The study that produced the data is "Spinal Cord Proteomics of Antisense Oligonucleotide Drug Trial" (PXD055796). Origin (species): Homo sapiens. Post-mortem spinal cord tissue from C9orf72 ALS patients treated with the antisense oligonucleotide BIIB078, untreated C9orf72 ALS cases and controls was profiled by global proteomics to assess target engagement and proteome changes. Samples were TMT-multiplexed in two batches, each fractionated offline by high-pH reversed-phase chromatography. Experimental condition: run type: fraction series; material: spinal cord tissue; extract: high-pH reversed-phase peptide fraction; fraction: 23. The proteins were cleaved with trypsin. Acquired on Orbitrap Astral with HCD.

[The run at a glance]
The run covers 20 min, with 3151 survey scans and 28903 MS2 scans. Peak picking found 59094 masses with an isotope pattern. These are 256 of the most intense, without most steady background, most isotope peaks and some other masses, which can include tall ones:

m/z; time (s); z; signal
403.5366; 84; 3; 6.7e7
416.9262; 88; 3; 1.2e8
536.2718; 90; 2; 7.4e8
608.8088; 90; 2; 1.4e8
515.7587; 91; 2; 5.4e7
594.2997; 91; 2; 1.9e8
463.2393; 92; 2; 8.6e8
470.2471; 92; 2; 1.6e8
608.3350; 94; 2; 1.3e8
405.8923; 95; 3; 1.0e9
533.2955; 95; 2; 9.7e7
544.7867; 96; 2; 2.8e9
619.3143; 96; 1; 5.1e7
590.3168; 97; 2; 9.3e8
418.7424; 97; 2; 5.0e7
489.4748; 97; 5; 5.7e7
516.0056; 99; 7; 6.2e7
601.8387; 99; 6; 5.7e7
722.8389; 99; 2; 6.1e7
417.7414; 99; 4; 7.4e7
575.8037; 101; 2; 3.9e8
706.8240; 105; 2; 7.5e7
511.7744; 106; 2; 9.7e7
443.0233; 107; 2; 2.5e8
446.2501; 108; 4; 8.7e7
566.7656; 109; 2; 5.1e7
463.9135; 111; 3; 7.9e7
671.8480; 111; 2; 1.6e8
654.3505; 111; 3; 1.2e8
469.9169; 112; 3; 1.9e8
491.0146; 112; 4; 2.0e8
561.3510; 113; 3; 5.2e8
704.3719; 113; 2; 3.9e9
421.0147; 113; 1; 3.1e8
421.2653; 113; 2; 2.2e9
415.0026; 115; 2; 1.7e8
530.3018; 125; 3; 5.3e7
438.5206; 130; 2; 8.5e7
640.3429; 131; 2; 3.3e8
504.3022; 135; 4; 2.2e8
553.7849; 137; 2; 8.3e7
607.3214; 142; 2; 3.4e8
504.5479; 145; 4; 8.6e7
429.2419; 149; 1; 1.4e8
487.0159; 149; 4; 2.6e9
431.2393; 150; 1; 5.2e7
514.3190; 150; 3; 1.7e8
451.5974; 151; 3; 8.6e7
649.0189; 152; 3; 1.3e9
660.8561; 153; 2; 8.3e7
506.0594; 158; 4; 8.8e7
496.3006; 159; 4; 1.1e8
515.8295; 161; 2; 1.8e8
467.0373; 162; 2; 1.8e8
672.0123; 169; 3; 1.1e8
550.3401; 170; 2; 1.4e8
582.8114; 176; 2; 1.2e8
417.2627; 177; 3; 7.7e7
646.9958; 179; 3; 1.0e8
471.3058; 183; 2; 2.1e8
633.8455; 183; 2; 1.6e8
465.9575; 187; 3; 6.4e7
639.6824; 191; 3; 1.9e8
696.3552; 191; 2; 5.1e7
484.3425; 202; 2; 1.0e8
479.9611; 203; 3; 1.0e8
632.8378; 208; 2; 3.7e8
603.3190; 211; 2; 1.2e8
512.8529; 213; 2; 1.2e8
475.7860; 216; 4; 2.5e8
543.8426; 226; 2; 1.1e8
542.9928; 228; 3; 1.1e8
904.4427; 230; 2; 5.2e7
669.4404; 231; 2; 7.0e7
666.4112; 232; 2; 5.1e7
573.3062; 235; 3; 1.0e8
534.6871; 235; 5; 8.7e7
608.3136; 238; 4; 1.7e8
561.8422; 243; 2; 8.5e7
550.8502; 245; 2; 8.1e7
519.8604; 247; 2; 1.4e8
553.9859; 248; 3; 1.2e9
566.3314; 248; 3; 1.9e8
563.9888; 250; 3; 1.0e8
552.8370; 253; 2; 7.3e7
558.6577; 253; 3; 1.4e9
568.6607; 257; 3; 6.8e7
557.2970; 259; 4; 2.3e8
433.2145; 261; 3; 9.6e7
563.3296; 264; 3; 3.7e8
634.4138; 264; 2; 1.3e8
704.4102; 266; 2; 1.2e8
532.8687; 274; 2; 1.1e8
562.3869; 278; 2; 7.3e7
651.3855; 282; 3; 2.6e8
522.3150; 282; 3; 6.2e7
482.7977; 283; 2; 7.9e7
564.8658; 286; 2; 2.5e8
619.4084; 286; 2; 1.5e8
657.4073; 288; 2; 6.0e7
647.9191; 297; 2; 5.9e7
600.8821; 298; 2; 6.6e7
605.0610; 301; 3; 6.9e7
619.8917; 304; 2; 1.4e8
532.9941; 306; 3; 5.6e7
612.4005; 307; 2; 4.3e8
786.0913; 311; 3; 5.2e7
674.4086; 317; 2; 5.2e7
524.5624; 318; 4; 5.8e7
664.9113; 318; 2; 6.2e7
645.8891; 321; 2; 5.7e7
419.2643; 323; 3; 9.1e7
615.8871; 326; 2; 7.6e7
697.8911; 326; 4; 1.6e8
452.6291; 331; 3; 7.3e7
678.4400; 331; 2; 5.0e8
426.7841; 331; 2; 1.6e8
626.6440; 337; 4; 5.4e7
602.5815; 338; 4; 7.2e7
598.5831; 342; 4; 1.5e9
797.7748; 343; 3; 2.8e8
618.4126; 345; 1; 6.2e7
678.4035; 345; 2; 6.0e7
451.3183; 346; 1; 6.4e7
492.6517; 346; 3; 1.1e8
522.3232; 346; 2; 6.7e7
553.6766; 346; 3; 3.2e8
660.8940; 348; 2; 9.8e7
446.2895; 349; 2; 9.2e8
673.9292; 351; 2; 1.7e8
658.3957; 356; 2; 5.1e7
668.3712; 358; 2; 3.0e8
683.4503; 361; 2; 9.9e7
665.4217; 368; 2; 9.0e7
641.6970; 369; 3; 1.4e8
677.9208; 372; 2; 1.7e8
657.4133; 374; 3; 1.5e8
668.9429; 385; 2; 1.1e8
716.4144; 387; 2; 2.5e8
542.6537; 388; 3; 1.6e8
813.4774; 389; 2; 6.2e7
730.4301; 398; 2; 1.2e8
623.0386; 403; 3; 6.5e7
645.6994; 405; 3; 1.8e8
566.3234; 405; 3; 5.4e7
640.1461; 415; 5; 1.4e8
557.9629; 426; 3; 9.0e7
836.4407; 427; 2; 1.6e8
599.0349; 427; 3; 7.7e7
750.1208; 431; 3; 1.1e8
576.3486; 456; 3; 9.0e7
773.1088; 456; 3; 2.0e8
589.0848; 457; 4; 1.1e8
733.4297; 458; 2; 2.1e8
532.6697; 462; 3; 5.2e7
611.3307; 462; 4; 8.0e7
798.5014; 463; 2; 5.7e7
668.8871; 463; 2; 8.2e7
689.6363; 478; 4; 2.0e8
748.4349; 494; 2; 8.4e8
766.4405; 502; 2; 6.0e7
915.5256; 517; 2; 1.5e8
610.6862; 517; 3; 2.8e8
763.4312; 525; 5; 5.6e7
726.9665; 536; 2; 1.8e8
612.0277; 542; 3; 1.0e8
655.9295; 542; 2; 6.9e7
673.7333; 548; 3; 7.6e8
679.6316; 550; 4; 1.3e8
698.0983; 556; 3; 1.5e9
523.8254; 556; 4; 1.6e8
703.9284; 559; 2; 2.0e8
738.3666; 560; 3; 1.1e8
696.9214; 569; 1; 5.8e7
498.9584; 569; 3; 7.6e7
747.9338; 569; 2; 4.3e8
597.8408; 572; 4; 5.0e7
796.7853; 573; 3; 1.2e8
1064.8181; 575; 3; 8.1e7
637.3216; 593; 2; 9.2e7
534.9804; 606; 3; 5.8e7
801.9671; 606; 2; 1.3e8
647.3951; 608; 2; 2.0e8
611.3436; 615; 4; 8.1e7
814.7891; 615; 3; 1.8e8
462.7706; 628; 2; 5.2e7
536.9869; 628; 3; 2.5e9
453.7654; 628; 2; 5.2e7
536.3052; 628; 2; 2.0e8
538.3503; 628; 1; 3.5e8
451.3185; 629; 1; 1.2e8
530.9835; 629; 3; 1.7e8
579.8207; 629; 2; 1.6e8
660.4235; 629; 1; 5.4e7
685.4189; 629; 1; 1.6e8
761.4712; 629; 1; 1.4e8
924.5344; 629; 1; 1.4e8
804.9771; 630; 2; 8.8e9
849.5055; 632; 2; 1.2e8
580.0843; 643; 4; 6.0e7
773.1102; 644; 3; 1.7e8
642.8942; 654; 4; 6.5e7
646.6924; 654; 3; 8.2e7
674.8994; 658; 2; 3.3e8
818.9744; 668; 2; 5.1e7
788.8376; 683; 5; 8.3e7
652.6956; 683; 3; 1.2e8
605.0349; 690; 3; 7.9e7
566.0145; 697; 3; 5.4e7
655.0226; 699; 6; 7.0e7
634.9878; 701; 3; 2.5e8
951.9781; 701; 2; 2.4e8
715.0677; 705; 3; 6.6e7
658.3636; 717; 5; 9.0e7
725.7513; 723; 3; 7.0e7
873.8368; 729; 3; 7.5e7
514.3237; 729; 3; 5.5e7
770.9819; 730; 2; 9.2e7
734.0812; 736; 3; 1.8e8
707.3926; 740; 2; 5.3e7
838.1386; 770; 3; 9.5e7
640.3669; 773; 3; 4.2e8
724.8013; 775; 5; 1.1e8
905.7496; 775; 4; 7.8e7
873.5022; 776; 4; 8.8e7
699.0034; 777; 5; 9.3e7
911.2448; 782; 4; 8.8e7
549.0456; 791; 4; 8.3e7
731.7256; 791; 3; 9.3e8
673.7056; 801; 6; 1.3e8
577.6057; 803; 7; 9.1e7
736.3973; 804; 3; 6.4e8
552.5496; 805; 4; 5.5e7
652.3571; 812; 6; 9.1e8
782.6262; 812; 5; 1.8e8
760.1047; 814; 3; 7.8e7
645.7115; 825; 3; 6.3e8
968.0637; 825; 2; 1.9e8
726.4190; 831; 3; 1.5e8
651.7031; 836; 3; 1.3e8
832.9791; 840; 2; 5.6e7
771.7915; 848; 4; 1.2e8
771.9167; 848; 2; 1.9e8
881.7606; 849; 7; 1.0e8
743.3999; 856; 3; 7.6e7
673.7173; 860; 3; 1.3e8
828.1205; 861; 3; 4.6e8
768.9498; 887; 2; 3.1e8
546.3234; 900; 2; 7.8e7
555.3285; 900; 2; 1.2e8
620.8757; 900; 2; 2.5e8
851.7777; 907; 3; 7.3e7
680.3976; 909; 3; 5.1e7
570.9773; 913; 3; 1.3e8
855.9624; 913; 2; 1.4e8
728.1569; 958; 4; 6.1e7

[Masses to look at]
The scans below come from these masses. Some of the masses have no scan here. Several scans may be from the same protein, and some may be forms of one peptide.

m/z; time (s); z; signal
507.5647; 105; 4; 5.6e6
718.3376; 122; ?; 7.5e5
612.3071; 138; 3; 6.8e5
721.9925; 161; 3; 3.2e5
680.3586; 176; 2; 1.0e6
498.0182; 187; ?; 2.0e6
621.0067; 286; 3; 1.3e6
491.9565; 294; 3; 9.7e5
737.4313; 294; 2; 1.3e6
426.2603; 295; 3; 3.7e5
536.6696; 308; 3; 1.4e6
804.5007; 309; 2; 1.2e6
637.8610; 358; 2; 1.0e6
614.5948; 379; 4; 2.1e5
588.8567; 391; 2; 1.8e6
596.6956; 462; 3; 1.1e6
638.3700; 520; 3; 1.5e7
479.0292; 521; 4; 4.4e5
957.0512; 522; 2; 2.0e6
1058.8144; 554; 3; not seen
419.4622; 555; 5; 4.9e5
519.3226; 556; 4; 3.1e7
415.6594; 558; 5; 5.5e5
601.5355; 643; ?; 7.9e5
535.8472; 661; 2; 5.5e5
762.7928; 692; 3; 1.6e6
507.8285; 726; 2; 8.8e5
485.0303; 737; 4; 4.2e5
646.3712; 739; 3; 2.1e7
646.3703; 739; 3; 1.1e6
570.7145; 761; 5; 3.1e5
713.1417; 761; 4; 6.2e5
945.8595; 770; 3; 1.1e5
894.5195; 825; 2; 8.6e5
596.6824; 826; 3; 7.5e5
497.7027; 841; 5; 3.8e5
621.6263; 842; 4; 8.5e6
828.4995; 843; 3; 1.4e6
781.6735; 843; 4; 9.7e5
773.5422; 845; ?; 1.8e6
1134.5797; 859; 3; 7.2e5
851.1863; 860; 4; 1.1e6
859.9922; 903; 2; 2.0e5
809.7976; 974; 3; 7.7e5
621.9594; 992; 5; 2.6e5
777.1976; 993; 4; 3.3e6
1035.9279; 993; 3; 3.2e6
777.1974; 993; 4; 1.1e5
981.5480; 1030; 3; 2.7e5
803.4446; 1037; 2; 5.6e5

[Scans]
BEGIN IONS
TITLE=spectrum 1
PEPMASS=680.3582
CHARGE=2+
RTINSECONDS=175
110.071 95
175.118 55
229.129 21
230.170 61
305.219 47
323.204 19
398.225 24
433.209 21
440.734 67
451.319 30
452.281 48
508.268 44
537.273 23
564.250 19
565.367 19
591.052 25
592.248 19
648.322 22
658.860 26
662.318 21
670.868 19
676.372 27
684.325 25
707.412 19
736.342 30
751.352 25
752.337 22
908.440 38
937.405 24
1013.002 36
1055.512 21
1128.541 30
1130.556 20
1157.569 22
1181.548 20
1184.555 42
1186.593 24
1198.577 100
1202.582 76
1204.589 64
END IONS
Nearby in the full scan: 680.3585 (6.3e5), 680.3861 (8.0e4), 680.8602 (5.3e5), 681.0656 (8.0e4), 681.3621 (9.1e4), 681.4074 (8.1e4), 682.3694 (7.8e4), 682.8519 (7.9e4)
Top hit: (tmtpro)-FHSFGYAAR
Match confidence: very strong, 99%
Peak labels: 110.071 [Imm-H], 175.118 [y1], 229.129 [y2-NH3], 440.734 [b5++], 452.281 [b1], 537.273 [y5], 676.372 [b3], 908.440 [y8]

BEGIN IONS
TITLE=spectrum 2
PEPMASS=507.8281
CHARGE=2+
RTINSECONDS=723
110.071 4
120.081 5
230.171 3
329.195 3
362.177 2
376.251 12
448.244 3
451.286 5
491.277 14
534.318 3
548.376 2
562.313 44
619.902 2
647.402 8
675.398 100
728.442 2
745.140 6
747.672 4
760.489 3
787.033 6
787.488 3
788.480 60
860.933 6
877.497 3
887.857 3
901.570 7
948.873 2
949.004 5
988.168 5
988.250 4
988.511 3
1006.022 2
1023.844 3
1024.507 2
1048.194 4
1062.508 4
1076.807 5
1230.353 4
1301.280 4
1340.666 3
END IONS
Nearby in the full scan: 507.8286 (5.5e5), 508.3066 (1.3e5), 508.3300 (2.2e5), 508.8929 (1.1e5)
Top hit: no confident match

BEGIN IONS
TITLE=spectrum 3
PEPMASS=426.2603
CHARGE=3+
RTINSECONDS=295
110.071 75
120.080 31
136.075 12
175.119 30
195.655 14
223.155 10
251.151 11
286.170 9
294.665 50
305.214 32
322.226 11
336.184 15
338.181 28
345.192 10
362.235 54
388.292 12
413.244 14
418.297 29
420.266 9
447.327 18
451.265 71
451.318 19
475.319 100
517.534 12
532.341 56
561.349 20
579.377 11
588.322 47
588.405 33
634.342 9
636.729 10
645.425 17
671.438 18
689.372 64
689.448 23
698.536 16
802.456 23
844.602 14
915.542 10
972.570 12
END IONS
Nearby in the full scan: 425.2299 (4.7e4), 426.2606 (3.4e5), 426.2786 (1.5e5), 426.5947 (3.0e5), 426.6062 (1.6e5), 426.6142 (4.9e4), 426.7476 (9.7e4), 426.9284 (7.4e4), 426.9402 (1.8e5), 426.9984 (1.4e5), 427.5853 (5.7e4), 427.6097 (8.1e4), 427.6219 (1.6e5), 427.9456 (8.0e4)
Top hit: (tmtpro)-GILTHLYR
Match confidence: very strong, 99%
Peak labels: 110.071 [Imm-H], 136.075 [Imm-Y], 175.119 [y1], 223.155 [int(HL-CO)], 251.151 [int(HL)], 294.665 [y4++], 305.214 [whole tag], 336.184 [y5-H2O++], 338.181 [y2], 345.192 [y5++], 362.235 [b1], 447.327 [a2], 451.265 [y3], 475.319 [b2], 588.322 [y4], 588.405 [b3], 671.438 [b4-H2O], 689.372 [y5], 689.448 [b4], 802.456 [y6], 915.542 [y7]

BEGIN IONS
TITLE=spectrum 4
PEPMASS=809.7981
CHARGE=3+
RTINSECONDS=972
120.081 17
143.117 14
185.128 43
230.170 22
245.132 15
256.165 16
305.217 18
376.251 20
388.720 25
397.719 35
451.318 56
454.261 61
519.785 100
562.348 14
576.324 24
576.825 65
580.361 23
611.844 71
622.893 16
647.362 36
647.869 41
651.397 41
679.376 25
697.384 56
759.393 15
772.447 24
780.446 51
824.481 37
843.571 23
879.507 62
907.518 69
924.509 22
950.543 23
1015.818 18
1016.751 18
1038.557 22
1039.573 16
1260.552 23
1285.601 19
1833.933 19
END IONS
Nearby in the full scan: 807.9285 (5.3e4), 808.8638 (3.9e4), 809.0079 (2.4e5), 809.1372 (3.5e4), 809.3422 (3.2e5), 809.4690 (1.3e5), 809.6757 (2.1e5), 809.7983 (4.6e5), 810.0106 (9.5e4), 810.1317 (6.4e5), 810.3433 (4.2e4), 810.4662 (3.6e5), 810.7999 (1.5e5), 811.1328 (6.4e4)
Top hit: (tmtpro)-AGYTPIMLAALAAVEAEK(tmtpro)
Match confidence: very strong, 99%
Peak labels: 256.165 [int(LAA)], 376.251 [b1], 451.318 [y1], 562.348 [y2-H2O], 580.361 [y2], 651.397 [y3], 679.376 [b4-H2O], 697.384 [b4], 780.446 [y4], 879.507 [y5], 907.518 [b6], 950.543 [y6], 1038.557 [b7]

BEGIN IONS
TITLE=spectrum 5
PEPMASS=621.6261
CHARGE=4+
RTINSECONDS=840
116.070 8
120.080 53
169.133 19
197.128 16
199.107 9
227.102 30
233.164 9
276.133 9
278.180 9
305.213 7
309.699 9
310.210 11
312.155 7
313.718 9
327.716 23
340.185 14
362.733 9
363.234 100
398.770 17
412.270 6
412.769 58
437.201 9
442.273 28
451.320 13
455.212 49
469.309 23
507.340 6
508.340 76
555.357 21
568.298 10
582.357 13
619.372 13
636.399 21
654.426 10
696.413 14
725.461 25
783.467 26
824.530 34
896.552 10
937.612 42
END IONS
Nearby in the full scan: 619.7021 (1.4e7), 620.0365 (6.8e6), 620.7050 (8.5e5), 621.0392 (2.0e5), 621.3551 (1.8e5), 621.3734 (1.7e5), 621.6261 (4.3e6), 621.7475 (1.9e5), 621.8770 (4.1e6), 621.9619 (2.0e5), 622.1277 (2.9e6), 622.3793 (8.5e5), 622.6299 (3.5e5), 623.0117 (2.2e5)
Top hit: (tmtpro)-HIVAVLPEIDPVLFQGK(tmtpro)
Match confidence: very strong, 99%
Peak labels: 120.080 [Imm-F], 169.133 [int(PV-CO)], 197.128 [int(PV)], 199.107 [int(PE-CO)], 227.102 [int(PE)], 276.133 [int(FQ)], 278.180 [b2++], 305.213 [whole tag], 310.210 [int(VLP)], 312.155 [int(DPV)], 327.716 [b3++], 340.185 [int(LPE)], 363.234 [b4++], 412.769 [b5++], 442.273 [b1], 451.320 [y1], 455.212 [int(PEID)], 469.309 [b6++], 508.340 [y2], 555.357 [b2], 582.357 [b8++], 619.372 [y3-NH3], 636.399 [y3], 654.426 [b3], 696.413 [b10++], 725.461 [b4], 783.467 [y4], 824.530 [b5], 896.552 [y5], 937.612 [b6]

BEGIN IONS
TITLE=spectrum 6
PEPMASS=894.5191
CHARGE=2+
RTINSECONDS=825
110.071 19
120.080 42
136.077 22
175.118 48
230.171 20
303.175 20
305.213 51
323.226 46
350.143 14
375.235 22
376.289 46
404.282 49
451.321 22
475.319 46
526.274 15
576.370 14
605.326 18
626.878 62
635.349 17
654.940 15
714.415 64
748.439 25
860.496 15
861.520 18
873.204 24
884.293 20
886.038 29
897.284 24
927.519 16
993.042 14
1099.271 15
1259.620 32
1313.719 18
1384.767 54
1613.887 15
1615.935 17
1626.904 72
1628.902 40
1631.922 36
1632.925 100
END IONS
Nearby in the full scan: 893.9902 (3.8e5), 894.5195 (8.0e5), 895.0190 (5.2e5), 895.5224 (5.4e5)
Top hit: (tmtpro)-VAC(cam)LLNVPIESLR
Match confidence: very strong, 99%
Peak labels: 175.118 [y1], 305.213 [whole tag], 375.235 [y3], 376.289 [a1], 404.282 [b1], 475.319 [b2], 635.349 [b3], 714.415 [y6], 748.439 [b4], 861.520 [b5], 927.519 [y8], 1313.719 [y11], 1384.767 [y12]

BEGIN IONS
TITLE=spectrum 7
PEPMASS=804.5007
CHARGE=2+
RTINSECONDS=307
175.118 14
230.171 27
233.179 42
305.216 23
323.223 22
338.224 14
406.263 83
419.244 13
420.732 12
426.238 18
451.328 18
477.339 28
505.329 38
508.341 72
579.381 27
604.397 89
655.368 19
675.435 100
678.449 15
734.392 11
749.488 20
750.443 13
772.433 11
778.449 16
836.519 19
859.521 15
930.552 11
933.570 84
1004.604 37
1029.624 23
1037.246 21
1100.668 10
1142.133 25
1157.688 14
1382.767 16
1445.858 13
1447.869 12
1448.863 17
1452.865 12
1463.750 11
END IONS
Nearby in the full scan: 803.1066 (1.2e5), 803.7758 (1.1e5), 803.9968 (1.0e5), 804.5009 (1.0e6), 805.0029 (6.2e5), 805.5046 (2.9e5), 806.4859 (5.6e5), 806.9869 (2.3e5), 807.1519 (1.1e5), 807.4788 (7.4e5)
Top hit: (tmtpro)-TVVAPSAVAGK(tmtpro)
Match confidence: very strong, 99%
Peak labels: 305.216 [whole tag], 406.263 [b1], 426.238 [int(PSAVA)], 451.328 [y1], 477.339 [a2], 505.329 [b2], 508.341 [y2], 579.381 [y3], 604.397 [b3], 675.435 [b4], 678.449 [y4], 749.488 [y5], 836.519 [y6], 859.521 [b6], 930.552 [b7], 933.570 [y7], 1004.604 [y8], 1029.624 [b8], 1100.668 [b9], 1157.688 [b10]

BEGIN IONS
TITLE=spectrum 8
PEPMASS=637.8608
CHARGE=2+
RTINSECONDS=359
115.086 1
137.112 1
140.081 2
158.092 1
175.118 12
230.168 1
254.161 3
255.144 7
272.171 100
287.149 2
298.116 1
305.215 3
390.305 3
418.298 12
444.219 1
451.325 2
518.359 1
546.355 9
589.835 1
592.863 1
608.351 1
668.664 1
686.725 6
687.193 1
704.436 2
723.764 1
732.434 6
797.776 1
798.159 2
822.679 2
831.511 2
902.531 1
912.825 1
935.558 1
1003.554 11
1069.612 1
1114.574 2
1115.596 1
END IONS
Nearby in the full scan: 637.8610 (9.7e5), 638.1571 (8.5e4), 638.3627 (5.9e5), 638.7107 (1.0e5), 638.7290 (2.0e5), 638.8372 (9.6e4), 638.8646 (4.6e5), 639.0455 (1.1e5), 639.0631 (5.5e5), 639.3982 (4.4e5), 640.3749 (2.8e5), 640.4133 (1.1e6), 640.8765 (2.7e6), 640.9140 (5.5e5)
Top hit: (tmtpro)-IQWVGDPR
Match confidence: very strong, 98%
Peak labels: 158.092 [y1-NH3], 175.118 [y1], 254.161 [y2-H2O], 255.144 [y2-NH3], 272.171 [y2], 305.215 [whole tag], 390.305 [a1], 418.298 [b1], 444.219 [y4], 518.359 [a2], 546.355 [b2], 704.436 [a3], 732.434 [b3], 831.511 [b4], 1003.554 [b6]

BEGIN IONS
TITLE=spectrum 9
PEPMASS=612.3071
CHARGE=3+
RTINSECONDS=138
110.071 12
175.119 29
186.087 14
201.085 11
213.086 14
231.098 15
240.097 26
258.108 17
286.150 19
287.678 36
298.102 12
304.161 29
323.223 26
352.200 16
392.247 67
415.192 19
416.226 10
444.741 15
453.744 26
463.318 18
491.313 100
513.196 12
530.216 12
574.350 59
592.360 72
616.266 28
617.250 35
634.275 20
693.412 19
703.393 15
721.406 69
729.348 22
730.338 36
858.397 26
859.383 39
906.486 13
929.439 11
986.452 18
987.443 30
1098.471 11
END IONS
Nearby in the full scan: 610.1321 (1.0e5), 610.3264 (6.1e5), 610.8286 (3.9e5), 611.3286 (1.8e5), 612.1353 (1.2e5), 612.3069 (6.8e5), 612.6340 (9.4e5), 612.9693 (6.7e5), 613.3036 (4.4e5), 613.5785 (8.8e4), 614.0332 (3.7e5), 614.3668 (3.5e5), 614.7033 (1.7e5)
Top hit: (tmtpro)-SVTEQGAELS(-h2o)NEER
Match confidence: weak, 40%
Could also be: (tmtpro)-SVTEQGAELSNE(-h2o)ER (very weak, 25%); (tmtpro)-SVTEQGAELSNEE(-h2o)R (very weak, 10%); (tmtpro)-SVTEQGAE(-h2o)LSNEER (very weak, 10%)
The peaks do not settle the modification site.
Peak labels for the first candidate: 175.119 [y1], 186.087 [int(QG)], 201.085 [int(AE)], 213.086 [int(TE-H2O)], 231.098 [int(TE)], 240.097 [int(EQ-H2O)], 258.108 [int(EQ)], 286.150 [y2-H2O], 304.161 [y2], 392.247 [b1], 415.192 [y3-H2O], 463.318 [a2], 491.313 [b2], 530.216 [y4-NH3], 574.350 [b3-H2O], 592.360 [b3], 616.266 [y5], 693.412 [a4], 703.393 [b4-H2O], 721.406 [b4], 729.348 [y6], 858.397 [y7], 906.486 [b6], 929.439 [y8], 986.452 [y9]

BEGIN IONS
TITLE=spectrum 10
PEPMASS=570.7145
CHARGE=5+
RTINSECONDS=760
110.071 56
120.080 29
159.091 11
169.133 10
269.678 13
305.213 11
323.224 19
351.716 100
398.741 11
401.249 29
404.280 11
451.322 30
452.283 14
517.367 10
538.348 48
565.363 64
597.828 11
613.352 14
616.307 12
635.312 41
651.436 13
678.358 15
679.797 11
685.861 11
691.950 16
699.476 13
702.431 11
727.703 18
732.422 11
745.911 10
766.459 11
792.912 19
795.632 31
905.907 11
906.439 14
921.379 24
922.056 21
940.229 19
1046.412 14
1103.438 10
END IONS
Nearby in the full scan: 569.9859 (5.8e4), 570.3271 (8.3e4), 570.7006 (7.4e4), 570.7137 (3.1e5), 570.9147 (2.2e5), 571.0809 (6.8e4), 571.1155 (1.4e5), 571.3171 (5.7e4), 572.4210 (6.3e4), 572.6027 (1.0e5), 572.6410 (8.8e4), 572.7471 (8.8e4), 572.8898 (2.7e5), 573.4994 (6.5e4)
Top hit: (tmtpro)-FLHVPDTFEGHFDGVPVISK(tmtpro)
Match confidence: very strong, 99%
Peak labels: 110.071 [Imm-H], 120.080 [Imm-F], 269.678 [y2++], 305.213 [whole tag], 351.716 [b3++], 401.249 [b4++], 451.322 [y1], 452.283 [b1], 538.348 [y2], 565.363 [b2], 616.307 [b13+++], 635.312 [b14+++], 651.436 [y3], 702.431 [b3], 792.912 [b11++]

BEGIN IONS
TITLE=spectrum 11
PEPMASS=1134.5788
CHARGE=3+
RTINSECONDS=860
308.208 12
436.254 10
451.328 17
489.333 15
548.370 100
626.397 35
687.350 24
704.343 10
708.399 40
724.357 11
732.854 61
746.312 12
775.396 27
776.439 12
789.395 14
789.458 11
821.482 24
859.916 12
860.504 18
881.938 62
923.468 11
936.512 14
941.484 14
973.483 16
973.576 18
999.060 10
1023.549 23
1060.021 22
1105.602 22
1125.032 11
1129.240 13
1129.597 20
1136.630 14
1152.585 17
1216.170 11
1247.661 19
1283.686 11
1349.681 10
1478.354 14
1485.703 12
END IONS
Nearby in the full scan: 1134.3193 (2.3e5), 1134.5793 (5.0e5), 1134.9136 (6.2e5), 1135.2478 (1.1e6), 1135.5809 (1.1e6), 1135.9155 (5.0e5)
Top hit: (tmtpro)-AIHYALNC(cam)C(cam)GLAGGVEQFISDIC(cam)PK(tmtpro)
Match confidence: very strong, 99%
Peak labels: 451.328 [y1], 489.333 [b2], 548.370 [y2], 626.397 [b3], 704.343 [b9++], 708.399 [y3], 732.854 [b10++], 789.395 [b11++], 789.458 [b4], 821.482 [y4], 860.504 [b5], 881.938 [b14++], 936.512 [y5], 973.576 [b6], 1023.549 [y6], 1060.021 [b17++], 1125.032 [b18-NH3++], 1136.630 [y7], 1247.661 [b8], 1283.686 [y8]

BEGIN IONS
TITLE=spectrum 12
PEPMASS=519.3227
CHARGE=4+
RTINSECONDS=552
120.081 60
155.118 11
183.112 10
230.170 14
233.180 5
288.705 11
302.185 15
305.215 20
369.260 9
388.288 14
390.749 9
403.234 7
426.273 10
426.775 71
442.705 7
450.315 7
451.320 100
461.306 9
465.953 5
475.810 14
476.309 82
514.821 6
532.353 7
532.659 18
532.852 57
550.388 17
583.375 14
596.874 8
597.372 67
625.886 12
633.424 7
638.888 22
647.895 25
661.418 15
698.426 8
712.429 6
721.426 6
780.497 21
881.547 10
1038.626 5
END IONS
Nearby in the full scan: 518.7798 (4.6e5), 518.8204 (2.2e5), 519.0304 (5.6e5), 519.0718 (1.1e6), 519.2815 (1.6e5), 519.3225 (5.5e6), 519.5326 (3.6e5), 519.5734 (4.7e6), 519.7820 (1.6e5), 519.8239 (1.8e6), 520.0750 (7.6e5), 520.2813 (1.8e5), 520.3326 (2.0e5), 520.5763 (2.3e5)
Top hit: (tmtpro)-K(tmtpro)DVLETFT(-h2o)VK(tmtpro)
Match confidence: strong, 90%
Peak labels: 120.081 [Imm-F], 155.118 [int(T(-h2o)V-CO)], 183.112 [int(T(-h2o)V)], 305.215 [whole tag], 369.260 [b1++], 390.749 [y4++], 426.775 [b2++], 451.320 [y1], 476.309 [b3++], 514.821 [precursor-H2O++++], 532.852 [b4++], 550.388 [y2], 597.372 [b5++], 633.424 [y3], 638.888 [b6-H2O++], 647.895 [b6++], 712.429 [b7-H2O++], 721.426 [b7++], 780.497 [y4], 881.547 [y5]

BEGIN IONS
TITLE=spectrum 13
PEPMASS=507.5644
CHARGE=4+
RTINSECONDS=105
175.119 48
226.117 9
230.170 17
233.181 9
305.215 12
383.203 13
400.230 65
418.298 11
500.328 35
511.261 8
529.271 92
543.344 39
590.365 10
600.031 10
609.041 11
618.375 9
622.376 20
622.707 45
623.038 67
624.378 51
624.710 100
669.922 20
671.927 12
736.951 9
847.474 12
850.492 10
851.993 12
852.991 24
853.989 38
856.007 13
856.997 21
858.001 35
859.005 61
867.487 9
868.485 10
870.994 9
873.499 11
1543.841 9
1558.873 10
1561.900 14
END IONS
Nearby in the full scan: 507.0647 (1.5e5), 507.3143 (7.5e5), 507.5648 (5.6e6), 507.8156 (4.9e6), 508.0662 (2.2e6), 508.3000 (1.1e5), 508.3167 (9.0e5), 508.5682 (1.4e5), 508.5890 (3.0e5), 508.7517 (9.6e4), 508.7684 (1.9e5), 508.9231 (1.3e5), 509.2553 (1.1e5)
Top hit: (tmtpro)-LK(tmtpro)TK(tmtpro)DEPQR
Match confidence: strong, 95%
Peak labels: 175.119 [y1], 305.215 [whole tag], 383.203 [y3-NH3], 400.230 [y3], 418.298 [b1], 500.328 [b5+++], 511.261 [y4-H2O], 529.271 [y4], 543.344 [b6+++], 618.375 [b8+++]

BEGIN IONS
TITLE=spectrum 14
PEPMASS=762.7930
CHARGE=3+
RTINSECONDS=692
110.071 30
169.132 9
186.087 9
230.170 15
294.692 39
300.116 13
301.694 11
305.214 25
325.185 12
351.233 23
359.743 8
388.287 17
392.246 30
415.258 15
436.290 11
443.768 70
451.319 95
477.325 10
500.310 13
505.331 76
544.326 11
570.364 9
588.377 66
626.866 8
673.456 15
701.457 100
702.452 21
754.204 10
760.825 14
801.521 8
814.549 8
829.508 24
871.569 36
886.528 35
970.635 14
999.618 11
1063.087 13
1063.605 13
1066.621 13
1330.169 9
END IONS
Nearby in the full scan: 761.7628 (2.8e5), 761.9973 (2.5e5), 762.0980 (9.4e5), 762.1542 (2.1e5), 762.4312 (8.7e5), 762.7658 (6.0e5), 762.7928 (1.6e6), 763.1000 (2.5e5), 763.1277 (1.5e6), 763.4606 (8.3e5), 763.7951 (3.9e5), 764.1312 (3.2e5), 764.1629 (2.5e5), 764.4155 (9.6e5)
Top hit: (tmtpro)-SLPVQGLSETVGILHK(tmtpro)
Match confidence: very strong, 99%
Peak labels: 110.071 [Imm-H], 186.087 [int(QG)], 294.692 [y2++], 305.214 [whole tag], 325.185 [int(PVQ)], 351.233 [y3++], 392.246 [b1], 436.290 [y5++], 451.319 [y1], 505.331 [b2], 570.364 [y2-H2O], 588.377 [y2], 673.456 [a4], 701.457 [b4], 814.549 [y4], 829.508 [b5], 871.569 [y5], 886.528 [b6], 970.635 [y6], 999.618 [b7]

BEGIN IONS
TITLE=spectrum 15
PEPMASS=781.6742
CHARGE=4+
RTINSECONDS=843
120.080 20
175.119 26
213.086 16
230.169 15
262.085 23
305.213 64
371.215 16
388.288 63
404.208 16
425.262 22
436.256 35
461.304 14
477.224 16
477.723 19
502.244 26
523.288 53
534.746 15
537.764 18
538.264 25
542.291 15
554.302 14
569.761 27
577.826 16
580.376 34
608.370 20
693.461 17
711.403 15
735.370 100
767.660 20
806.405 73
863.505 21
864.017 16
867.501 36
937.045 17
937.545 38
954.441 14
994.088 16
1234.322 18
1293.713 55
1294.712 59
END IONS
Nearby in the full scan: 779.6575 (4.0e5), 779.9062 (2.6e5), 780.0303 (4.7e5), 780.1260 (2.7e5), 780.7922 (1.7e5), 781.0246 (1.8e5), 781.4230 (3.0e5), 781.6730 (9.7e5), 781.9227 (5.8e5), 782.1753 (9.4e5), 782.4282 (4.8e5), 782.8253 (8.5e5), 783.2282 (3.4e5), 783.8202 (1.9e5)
Top hit: (tmtpro)-MSPDAM(ox)NALFK(tmtpro)PTIDSIIEHLR
Match confidence: very strong, 99%
Peak labels: 120.080 [Imm-F], 175.119 [y1], 213.086 [int(PD)], 262.085 [int(M(ox)N)], 305.213 [whole tag], 425.262 [y3], 436.256 [b1], 523.288 [b2], 554.302 [y4], 580.376 [int(FK(tmtpro))], 693.461 [int(LFK(tmtpro))], 735.370 [b4], 806.405 [b5], 863.505 [y12++], 867.501 [y7], 937.045 [y13++], 1293.713 [y11], 1294.712 [y11 isotope]

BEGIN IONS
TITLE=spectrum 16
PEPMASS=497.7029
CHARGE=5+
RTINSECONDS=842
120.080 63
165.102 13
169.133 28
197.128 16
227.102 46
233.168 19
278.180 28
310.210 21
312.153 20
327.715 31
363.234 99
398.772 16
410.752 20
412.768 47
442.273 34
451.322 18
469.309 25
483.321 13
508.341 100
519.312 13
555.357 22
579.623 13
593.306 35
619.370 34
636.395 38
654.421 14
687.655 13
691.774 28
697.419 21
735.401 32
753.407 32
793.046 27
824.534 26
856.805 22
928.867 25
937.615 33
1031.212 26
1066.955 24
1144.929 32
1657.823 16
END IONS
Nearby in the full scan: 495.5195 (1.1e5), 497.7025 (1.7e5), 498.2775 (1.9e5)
Top hit: (tmtpro)-HIVAVLPEIDPVLFQGK(tmtpro) via the M+1 peak
Match confidence: very strong, 99%
Peak labels: 120.080 [Imm-F], 169.133 [int(PV-CO)], 197.128 [int(PV)], 227.102 [int(PE)], 278.180 [b2++], 310.210 [int(VLP)], 312.153 [int(DPV)], 327.715 [b3++], 363.234 [b4++], 412.768 [b5++], 442.273 [b1], 451.322 [y1], 469.309 [b6++], 508.341 [y2], 555.357 [b2], 619.370 [y3-NH3], 636.395 [y3], 654.421 [b3], 824.534 [b5], 937.615 [b6]

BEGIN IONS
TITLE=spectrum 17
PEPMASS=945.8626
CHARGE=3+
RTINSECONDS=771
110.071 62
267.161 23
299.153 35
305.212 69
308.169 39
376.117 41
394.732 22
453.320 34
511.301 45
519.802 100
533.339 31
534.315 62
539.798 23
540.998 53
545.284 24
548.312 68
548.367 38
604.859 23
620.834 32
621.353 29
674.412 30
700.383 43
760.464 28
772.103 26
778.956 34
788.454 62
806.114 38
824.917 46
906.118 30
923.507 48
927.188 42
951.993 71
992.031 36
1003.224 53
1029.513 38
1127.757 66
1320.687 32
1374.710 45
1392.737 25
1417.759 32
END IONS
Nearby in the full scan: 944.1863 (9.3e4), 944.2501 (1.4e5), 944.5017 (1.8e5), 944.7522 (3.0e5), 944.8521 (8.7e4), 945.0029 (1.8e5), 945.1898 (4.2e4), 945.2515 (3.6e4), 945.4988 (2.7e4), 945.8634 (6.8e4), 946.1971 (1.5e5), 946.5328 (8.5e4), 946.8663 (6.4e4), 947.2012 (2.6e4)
Top hit: (tmtpro)-QQLNIHGLLPPSFNSQEIQVLR
Match confidence: strong, 90%
Peak labels: 110.071 [Imm-H], 305.212 [whole tag], 308.169 [int(IHG)], 519.802 [b6++], 533.339 [a2], 539.798 [b7-NH3++], 548.312 [b7++], 604.859 [b8++], 674.412 [b3], 760.464 [a4], 788.454 [b4], 923.507 [b14-H2O++], 1320.687 [y11]

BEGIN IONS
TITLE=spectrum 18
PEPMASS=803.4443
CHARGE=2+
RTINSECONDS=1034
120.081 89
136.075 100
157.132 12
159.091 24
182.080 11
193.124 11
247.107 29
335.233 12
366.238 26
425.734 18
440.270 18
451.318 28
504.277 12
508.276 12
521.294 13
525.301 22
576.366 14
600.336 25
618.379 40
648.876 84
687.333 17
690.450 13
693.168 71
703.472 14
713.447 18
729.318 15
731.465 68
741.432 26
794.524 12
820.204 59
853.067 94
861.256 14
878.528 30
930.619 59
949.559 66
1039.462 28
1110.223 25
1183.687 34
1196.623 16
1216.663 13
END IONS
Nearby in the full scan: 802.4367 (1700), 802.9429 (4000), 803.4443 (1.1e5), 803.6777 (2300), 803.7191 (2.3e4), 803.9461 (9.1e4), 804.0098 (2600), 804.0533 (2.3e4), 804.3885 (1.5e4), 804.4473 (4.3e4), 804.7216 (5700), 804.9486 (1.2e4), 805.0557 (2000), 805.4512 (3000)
Top hit: (tmtpro)-ALEIFAYALQY
Match confidence: very strong, 99%
Peak labels: 120.081 [Imm-F], 136.075 [Imm-Y], 182.080 [y1], 618.379 [b3], 713.447 [b4-H2O], 731.465 [b4], 878.528 [b5], 949.559 [b6], 1183.687 [b8]

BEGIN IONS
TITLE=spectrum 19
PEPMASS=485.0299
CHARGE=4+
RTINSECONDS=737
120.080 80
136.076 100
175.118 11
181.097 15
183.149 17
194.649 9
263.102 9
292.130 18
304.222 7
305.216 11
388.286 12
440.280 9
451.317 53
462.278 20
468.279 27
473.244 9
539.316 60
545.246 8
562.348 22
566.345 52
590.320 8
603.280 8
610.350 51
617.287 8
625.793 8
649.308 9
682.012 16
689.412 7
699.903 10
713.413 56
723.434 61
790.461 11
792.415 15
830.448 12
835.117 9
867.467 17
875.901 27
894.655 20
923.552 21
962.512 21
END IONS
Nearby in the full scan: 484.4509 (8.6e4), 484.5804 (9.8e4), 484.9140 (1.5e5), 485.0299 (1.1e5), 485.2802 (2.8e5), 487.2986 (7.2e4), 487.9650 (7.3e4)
Top hit: (tmtpro)-YAALYQPLFDK(tmtpro)
Match confidence: very strong, 99%
Peak labels: 120.080 [Imm-F], 136.076 [Imm-Y], 263.102 [int(FD)], 292.130 [int(YQ)], 305.216 [whole tag], 440.280 [a1], 451.317 [y1], 462.278 [y5++], 468.279 [b1], 539.316 [b2], 566.345 [y2], 610.350 [b3], 699.903 [y9++], 713.413 [y3], 723.434 [b4], 923.552 [y5]

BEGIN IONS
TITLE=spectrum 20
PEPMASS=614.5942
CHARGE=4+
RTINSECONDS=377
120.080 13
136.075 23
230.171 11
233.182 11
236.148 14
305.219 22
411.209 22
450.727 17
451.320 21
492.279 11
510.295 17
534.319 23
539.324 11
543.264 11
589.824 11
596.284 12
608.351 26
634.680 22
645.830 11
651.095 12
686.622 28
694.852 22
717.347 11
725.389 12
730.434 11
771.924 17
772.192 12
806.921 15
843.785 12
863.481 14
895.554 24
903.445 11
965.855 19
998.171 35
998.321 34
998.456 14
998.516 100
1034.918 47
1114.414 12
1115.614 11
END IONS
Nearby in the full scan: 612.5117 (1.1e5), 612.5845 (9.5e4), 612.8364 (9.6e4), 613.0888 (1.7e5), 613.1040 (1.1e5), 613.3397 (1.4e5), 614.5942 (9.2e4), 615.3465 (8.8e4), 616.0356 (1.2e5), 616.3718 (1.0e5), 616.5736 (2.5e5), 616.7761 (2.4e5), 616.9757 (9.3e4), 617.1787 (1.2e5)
Top hit: (tmtpro)-QTPVLYAMLDHSRSTK(tmtpro)
Match confidence: strong, 90%
Peak labels: 136.075 [Imm-Y], 451.320 [y1], 510.295 [y6++], 534.319 [b2], 725.389 [y10++], 730.434 [b4], 806.921 [y11++]

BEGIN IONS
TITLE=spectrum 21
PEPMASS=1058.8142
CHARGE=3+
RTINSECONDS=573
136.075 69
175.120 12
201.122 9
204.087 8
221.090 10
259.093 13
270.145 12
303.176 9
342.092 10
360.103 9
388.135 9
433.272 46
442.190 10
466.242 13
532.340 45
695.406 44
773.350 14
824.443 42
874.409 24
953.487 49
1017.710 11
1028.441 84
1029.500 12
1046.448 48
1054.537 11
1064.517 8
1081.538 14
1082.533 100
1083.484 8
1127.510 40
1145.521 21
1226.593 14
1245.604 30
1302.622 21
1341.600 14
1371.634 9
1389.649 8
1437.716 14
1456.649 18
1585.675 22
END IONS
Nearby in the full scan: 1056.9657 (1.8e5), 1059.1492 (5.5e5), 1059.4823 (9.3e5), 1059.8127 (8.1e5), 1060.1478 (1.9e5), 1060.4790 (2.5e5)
Top hit: none found

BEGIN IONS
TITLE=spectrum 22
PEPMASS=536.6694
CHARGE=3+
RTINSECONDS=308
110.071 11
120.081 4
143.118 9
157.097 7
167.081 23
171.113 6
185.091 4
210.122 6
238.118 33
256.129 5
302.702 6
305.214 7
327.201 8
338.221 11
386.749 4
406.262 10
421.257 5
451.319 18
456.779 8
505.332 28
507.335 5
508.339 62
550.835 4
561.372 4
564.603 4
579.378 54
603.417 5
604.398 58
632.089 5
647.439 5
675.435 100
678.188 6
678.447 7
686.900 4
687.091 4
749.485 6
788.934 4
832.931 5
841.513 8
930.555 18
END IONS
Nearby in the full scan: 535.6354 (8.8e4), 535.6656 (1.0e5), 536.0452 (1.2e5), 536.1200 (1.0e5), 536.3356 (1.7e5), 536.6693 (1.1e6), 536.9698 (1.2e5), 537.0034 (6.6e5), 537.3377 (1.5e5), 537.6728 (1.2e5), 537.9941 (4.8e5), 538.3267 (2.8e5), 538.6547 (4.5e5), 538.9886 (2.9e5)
Same neutral mass as scan 7, in a different charge state and at about the same time. Shared peaks include that scan's b3, b4, b7, y1, y2, y3, y4 and y5.
Top hit: (tmtpro)-TVVAPSAVAGK(tmtpro)
Match confidence: very strong, 99%
Peak labels: 143.118 [int(VA-CO)], 157.097 [int(PS-CO)], 167.081 [int(PS-H2O)], 171.113 [int(VA)], 185.091 [int(PS)], 238.118 [int(APS-H2O)], 256.129 [int(APS)], 305.214 [whole tag], 406.262 [b1], 451.319 [y1], 505.332 [b2], 508.339 [y2], 579.378 [y3], 604.398 [b3], 647.439 [a4], 675.435 [b4], 678.447 [y4], 749.485 [y5], 841.513 [b6-H2O], 930.555 [b7]

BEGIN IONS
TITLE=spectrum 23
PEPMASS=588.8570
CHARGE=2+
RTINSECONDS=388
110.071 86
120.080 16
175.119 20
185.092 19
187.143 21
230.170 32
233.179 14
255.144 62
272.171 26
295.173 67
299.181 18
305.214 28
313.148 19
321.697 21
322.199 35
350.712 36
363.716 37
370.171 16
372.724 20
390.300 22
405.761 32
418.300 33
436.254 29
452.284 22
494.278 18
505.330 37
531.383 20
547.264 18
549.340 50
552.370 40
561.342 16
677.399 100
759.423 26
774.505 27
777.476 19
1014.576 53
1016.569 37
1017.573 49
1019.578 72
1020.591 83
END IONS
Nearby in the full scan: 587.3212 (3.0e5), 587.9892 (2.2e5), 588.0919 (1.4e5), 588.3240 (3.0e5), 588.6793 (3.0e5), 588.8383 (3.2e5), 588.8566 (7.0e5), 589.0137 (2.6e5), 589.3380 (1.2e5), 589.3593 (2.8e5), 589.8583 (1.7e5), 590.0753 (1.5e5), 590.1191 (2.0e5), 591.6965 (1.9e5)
Top hit: (tmtpro)-ILVGSMPR
Match confidence: very strong, 99%
Peak labels: 175.119 [y1], 255.144 [y2-NH3], 272.171 [y2], 305.214 [whole tag], 390.300 [a1], 418.300 [b1], 531.383 [b2], 547.264 [y5], 759.423 [y7], 774.505 [b5]

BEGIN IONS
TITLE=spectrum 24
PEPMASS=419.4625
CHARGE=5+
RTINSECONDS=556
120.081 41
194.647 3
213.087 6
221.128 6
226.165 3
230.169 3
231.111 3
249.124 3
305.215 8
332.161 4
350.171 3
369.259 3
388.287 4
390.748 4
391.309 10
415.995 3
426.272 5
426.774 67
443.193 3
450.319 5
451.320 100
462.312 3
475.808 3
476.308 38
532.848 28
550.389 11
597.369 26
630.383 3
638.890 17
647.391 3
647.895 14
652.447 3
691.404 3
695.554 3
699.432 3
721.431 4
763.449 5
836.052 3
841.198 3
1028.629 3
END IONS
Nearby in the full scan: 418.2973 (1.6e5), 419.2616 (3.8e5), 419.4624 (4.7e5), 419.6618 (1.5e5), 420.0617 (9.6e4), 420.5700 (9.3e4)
Top hit: (tmtpro)-K(tmtpro)DVLETFTVK(tmtpro) via the M+1 peak
Match confidence: very strong, 99%
Peak labels: 120.081 [Imm-F], 221.128 [int(TF-CO)], 226.165 [y1++], 231.111 [int(TF-H2O)], 249.124 [int(TF)], 305.215 [whole tag], 332.161 [int(TFT-H2O)], 350.171 [int(TFT)], 369.259 [b1++], 390.748 [y4-H2O++], 426.774 [b2++], 451.320 [y1], 476.308 [b3++], 532.848 [b4++], 550.389 [y2], 597.369 [b5++], 638.890 [b6-H2O++], 647.895 [b6++], 721.431 [b7++], 763.449 [b8-NH3++]

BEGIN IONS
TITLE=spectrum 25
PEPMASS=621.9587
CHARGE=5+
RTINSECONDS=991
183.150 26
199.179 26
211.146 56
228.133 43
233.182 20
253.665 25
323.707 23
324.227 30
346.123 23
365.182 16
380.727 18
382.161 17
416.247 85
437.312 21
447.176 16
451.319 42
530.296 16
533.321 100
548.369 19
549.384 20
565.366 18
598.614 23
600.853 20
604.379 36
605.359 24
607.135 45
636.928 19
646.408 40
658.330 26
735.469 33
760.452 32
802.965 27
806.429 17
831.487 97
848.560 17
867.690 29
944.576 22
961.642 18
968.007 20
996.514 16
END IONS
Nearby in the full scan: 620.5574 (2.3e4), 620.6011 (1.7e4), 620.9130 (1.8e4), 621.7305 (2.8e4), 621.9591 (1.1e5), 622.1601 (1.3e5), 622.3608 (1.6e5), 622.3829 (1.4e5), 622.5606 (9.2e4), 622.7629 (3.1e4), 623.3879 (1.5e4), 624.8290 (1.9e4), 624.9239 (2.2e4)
Top hit: (tmtpro)-VELNALMTDETISNVPILILGNK(tmtpro)
Match confidence: strong, 90%
Peak labels: 324.227 [int(PIL)], 346.123 [int(TDE)], 437.312 [int(PILI)], 451.319 [y1], 533.321 [b2], 565.366 [y2], 605.359 [y3-NH3], 646.408 [b3], 735.469 [y4], 760.452 [b4], 831.487 [b5], 848.560 [y5], 944.576 [b6], 961.642 [y6]

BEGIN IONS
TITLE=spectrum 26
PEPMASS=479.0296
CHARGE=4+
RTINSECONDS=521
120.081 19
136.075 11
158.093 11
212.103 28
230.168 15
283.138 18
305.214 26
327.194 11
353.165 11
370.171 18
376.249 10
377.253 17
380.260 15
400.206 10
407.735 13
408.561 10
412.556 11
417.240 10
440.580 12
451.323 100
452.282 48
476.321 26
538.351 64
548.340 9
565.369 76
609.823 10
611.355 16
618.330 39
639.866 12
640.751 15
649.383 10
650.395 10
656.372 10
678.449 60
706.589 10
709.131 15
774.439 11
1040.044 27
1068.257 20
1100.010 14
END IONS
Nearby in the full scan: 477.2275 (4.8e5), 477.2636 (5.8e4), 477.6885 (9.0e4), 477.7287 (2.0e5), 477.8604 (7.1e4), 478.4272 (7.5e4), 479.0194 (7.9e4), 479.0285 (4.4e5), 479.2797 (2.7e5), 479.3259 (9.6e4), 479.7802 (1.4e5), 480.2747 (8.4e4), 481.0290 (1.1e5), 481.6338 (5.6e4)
Top hit: (tmtpro)-FLIPNASQAESK(tmtpro)
Match confidence: strong, 90%
Peak labels: 120.081 [Imm-F], 212.103 [int(PN)], 283.138 [int(PNA)], 305.214 [whole tag], 370.171 [int(PNAS)], 451.323 [y1], 452.282 [b1], 538.351 [y2], 565.369 [b2], 618.330 [y9++], 649.383 [y3-H2O], 678.449 [b3]

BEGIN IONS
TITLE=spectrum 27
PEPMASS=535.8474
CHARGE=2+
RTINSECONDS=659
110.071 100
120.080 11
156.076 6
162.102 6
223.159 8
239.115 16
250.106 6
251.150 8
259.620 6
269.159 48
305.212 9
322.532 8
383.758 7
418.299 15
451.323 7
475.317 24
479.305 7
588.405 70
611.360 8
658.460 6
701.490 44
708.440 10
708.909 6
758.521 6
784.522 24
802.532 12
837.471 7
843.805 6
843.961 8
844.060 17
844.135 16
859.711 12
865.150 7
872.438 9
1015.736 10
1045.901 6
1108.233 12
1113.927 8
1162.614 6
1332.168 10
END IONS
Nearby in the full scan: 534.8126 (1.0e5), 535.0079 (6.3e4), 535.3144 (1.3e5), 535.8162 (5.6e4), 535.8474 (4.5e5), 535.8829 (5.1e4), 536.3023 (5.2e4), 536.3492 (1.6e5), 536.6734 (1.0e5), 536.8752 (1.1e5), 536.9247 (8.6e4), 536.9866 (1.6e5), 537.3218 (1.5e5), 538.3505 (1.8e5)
Top hit: (tmtpro)-LGILTHL
Match confidence: strong, 90%
Peak labels: 110.071 [Imm-H], 239.115 [int(TH)], 251.150 [y2-H2O], 269.159 [y2], 305.212 [whole tag], 418.299 [b1], 475.317 [b2], 588.405 [b3], 701.490 [b4], 784.522 [b5-H2O], 802.532 [b5]

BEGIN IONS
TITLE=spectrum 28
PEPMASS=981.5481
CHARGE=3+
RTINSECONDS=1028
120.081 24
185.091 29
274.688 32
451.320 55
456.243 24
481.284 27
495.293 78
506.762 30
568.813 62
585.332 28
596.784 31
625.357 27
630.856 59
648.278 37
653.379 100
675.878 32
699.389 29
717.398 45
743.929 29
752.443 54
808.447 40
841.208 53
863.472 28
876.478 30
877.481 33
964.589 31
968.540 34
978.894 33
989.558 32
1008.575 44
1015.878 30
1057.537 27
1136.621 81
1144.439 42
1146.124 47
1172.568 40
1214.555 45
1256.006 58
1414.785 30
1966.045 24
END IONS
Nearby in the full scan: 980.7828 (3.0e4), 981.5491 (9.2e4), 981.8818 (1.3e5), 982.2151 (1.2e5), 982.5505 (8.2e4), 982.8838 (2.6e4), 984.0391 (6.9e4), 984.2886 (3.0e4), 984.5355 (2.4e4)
Top hit: (tmtpro)-QITDNIFLTTAEVIAQQVSDK(tmtpro)
Match confidence: strong, 90%
Peak labels: 120.081 [Imm-F], 451.320 [y1], 653.379 [y3], 752.443 [y4], 863.472 [y5-NH3], 876.478 [b5], 877.481 [b5 isotope], 968.540 [y15-H2O++], 989.558 [b6], 1008.575 [y6], 1136.621 [b7]

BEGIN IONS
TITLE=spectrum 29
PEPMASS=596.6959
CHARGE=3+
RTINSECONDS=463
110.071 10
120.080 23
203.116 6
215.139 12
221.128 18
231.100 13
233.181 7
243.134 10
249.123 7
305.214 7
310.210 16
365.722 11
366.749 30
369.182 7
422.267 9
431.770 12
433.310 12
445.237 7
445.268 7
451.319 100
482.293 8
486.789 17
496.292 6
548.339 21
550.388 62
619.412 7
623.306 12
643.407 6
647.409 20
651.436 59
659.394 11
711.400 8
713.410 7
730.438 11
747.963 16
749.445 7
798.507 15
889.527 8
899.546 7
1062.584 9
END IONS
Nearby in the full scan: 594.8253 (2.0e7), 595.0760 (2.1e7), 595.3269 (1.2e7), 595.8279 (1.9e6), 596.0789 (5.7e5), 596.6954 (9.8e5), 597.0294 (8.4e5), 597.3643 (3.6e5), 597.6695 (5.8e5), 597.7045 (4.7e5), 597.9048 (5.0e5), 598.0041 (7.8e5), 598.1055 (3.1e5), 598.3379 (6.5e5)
Top hit: K(tmtpro)DVLETFTVK(tmtpro)
Match confidence: weak, 55%
Could also be: (tmtpro)-KDVLETFTVK(tmtpro) (weak, 45%)
The peaks do not settle the modification site.
Peak labels for the first candidate: 120.080 [Imm-F], 215.139 [int(LE-CO)], 221.128 [int(TF-CO)], 243.134 [int(LE)], 249.123 [int(TF)], 305.214 [whole tag], 433.310 [y1-H2O], 445.268 [b5++], 451.319 [y1], 486.789 [b6-H2O++], 548.339 [b2], 550.388 [y2], 619.412 [a3], 647.409 [b3], 651.436 [y3], 798.507 [y4], 889.527 [b5], 899.546 [y5]

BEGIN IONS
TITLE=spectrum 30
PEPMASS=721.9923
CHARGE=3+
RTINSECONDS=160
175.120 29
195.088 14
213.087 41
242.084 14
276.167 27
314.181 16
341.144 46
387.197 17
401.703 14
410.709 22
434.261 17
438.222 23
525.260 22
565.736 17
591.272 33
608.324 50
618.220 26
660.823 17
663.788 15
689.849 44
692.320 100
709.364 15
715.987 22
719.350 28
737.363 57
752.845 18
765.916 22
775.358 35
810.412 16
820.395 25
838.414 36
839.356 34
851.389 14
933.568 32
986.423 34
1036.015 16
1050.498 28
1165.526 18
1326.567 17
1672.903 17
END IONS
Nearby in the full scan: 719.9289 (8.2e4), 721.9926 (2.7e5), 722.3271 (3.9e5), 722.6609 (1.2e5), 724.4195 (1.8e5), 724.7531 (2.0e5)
Top hit: (tmtpro)-ESSETPDQFM(ox)TADETR
Match confidence: very strong, 99%
Peak labels: 175.120 [y1], 213.087 [int(PD)], 276.167 [y2], 341.144 [int(PDQ)], 387.197 [y3-H2O], 434.261 [b1], 591.272 [y5], 608.324 [b3], 663.788 [y11++], 692.320 [y6], 715.987 [precursor-H2O+++], 719.350 [b4-H2O], 737.363 [b4], 775.358 [y7-CH4SO], 820.395 [b5-H2O], 838.414 [b5], 839.356 [y7], 986.423 [y8], 1050.498 [b7], 1326.567 [y11]

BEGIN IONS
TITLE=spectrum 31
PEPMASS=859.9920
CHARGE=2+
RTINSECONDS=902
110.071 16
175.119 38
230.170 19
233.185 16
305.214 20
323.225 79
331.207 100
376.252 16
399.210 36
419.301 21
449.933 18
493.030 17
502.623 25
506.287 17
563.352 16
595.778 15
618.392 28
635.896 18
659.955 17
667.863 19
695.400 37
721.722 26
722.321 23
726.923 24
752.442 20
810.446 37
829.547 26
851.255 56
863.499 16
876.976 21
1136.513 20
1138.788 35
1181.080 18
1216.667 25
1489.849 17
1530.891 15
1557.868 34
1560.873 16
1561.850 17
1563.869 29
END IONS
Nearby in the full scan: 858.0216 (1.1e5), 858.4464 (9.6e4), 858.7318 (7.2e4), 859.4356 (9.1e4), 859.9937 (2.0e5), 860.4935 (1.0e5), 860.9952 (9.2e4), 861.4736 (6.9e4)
Top hit: (tmtpro)-LGLLGALMAEDGVR
Match confidence: weak, 60%
Could also be: (tmtpro)-LSSRHTMARLSR (very weak, 15%)
More than one peptide fits the precursor and some of the fragments.
Peak labels for the first candidate: 175.119 [y1], 305.214 [whole tag], 331.207 [y3], 829.547 [b6]

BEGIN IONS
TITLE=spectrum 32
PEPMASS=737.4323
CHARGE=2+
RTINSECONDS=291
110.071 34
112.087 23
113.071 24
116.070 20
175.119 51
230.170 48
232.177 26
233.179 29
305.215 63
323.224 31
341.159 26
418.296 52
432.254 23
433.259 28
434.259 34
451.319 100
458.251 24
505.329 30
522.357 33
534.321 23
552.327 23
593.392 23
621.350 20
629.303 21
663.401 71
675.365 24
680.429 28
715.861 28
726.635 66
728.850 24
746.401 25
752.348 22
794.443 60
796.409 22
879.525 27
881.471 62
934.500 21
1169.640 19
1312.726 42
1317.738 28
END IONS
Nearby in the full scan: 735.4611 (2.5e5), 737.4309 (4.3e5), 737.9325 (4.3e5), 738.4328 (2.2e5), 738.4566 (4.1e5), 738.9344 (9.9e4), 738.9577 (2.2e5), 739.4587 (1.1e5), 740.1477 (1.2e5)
Top hit: (tmtpro)-LSSAMSAAK(tmtpro)
Match confidence: very strong, 99%
Peak labels: 305.215 [whole tag], 418.296 [b1], 451.319 [y1], 505.329 [b2], 522.357 [y2], 593.392 [y3], 663.401 [b4], 680.429 [y4], 794.443 [b5], 881.471 [b6], 934.500 [b7-H2O]

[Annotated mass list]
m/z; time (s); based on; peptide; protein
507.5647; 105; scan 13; (tmtpro)-LK(tmtpro)TK(tmtpro)DEPQR; CD9
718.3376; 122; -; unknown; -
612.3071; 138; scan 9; (tmtpro)-SVTEQGAELS(-h2o)NEER (site uncertain); YWHAZ
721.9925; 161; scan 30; (tmtpro)-ESSETPDQFM(ox)TADETR; CD44
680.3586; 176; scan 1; (tmtpro)-FHSFGYAAR; HSPA12A
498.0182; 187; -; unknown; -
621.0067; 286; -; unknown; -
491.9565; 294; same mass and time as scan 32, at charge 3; (tmtpro)-LSSAMSAAK(tmtpro); MDH1
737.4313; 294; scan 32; (tmtpro)-LSSAMSAAK(tmtpro); MDH1
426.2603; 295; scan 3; (tmtpro)-GILTHLYR; NAGK
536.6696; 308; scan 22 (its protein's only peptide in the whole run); (tmtpro)-TVVAPSAVAGK(tmtpro); NDUFB11 (rests on one peptide)
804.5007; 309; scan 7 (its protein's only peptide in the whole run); (tmtpro)-TVVAPSAVAGK(tmtpro); NDUFB11 (rests on one peptide)
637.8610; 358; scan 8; (tmtpro)-IQWVGDPR; MPZ
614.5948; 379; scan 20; (tmtpro)-QTPVLYAMLDHSRSTK(tmtpro); MPZ
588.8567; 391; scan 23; (tmtpro)-ILVGSMPR; MDH1
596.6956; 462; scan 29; K(tmtpro)DVLETFTVK(tmtpro) (site uncertain); CD9
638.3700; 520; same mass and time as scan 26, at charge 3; (tmtpro)-FLIPNASQAESK(tmtpro); YWHAZ
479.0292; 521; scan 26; (tmtpro)-FLIPNASQAESK(tmtpro); YWHAZ
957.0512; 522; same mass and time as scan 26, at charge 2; (tmtpro)-FLIPNASQAESK(tmtpro); YWHAZ
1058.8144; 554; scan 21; unknown; -
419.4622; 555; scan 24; (tmtpro)-K(tmtpro)DVLETFTVK(tmtpro) via the M+1 peak; CD9
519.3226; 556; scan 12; (tmtpro)-K(tmtpro)DVLETFT(-h2o)VK(tmtpro); CD9
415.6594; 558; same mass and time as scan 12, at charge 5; (tmtpro)-K(tmtpro)DVLETFT(-h2o)VK(tmtpro); CD9
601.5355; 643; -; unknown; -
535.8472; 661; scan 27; (tmtpro)-LGILTHL; NAGK (or a close relative)
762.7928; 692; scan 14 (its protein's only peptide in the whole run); (tmtpro)-SLPVQGLSETVGILHK(tmtpro); GRAMD2B (rests on one peptide)
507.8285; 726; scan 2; unknown; -
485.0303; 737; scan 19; (tmtpro)-YAALYQPLFDK(tmtpro); NAP1L4
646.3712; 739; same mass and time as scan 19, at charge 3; (tmtpro)-YAALYQPLFDK(tmtpro); NAP1L4
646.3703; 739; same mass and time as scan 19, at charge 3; (tmtpro)-YAALYQPLFDK(tmtpro); NAP1L4
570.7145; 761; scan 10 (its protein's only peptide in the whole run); (tmtpro)-FLHVPDTFEGHFDGVPVISK(tmtpro); ITIH2 (rests on one peptide)
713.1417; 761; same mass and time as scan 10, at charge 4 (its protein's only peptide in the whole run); (tmtpro)-FLHVPDTFEGHFDGVPVISK(tmtpro); ITIH2 (rests on one peptide)
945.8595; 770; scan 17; (tmtpro)-QQLNIHGLLPPSFNSQEIQVLR; ME1
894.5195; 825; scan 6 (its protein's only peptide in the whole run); (tmtpro)-VAC(cam)LLNVPIESLR; HECTD4 (rests on one peptide)
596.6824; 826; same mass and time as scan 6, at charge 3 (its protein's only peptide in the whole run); (tmtpro)-VAC(cam)LLNVPIESLR; HECTD4 (rests on one peptide)
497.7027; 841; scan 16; (tmtpro)-HIVAVLPEIDPVLFQGK(tmtpro) via the M+1 peak; NAGK
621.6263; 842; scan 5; (tmtpro)-HIVAVLPEIDPVLFQGK(tmtpro); NAGK
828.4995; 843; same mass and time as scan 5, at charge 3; (tmtpro)-HIVAVLPEIDPVLFQGK(tmtpro); NAGK
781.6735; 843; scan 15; (tmtpro)-MSPDAM(ox)NALFK(tmtpro)PTIDSIIEHLR; HSPA12A
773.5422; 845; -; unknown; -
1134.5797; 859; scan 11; (tmtpro)-AIHYALNC(cam)C(cam)GLAGGVEQFISDIC(cam)PK(tmtpro); CD9
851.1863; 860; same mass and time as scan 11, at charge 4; (tmtpro)-AIHYALNC(cam)C(cam)GLAGGVEQFISDIC(cam)PK(tmtpro); CD9
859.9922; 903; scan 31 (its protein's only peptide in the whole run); (tmtpro)-LGLLGALMAEDGVR (uncertain); SENP3, if the peptide is right (rests on one peptide)
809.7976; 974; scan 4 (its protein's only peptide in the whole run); (tmtpro)-AGYTPIMLAALAAVEAEK(tmtpro); KANK1 (rests on one peptide)
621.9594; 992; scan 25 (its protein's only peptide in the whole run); (tmtpro)-VELNALMTDETISNVPILILGNK(tmtpro); SAR1A (rests on one peptide)
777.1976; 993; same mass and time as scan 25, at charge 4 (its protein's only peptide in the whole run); (tmtpro)-VELNALMTDETISNVPILILGNK(tmtpro); SAR1A (rests on one peptide)
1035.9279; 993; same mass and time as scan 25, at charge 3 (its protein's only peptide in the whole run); (tmtpro)-VELNALMTDETISNVPILILGNK(tmtpro); SAR1A (rests on one peptide)
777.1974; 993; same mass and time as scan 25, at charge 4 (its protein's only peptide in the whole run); (tmtpro)-VELNALMTDETISNVPILILGNK(tmtpro); SAR1A (rests on one peptide)
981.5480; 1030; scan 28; (tmtpro)-QITDNIFLTTAEVIAQQVSDK(tmtpro); ME1
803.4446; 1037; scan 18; (tmtpro)-ALEIFAYALQY; HSPA12A

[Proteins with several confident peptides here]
- Scans 1, 15 and 18: 3 peptides of Heat shock 70 kDa protein 12A (HSPA12A, O43301). These scans cover residues 111-119, 165-175 and 443-464 of its 675 residues.
- Scans 3, 5, 16 and 27: 3 peptides of N-acetyl-D-glucosamine kinase (NAGK, Q9UJ70). These scans cover residues 198-206 and 245-261 of its 344 residues. 1 of the peptides could also come from a close relative.
- Scans 8 and 20: 2 peptides of Myelin protein P0 (MPZ, P25189). These scans cover residues 99-106 and 215-230 of its 248 residues.
- Scans 9 and 26: 2 peptides of 14-3-3 protein zeta/delta (YWHAZ, P63104). These scans cover residues 28-41 and 104-115 of its 245 residues.
- Scans 11, 12, 13, 24 and 29: 3 peptides of CD9 antigen (CD9, P21926). These scans cover residues 132-140 and 145-179 of its 228 residues.
- Scans 17 and 28: 2 peptides of NADP-dependent malic enzyme (ME1, P48163). These scans cover residues 36-57 and 472-492 of its 572 residues.
- Scans 23 and 32: 2 peptides of Malate dehydrogenase, cytoplasmic (MDH1, P40925). These scans cover residues 85-92 and 240-248 of its 334 residues.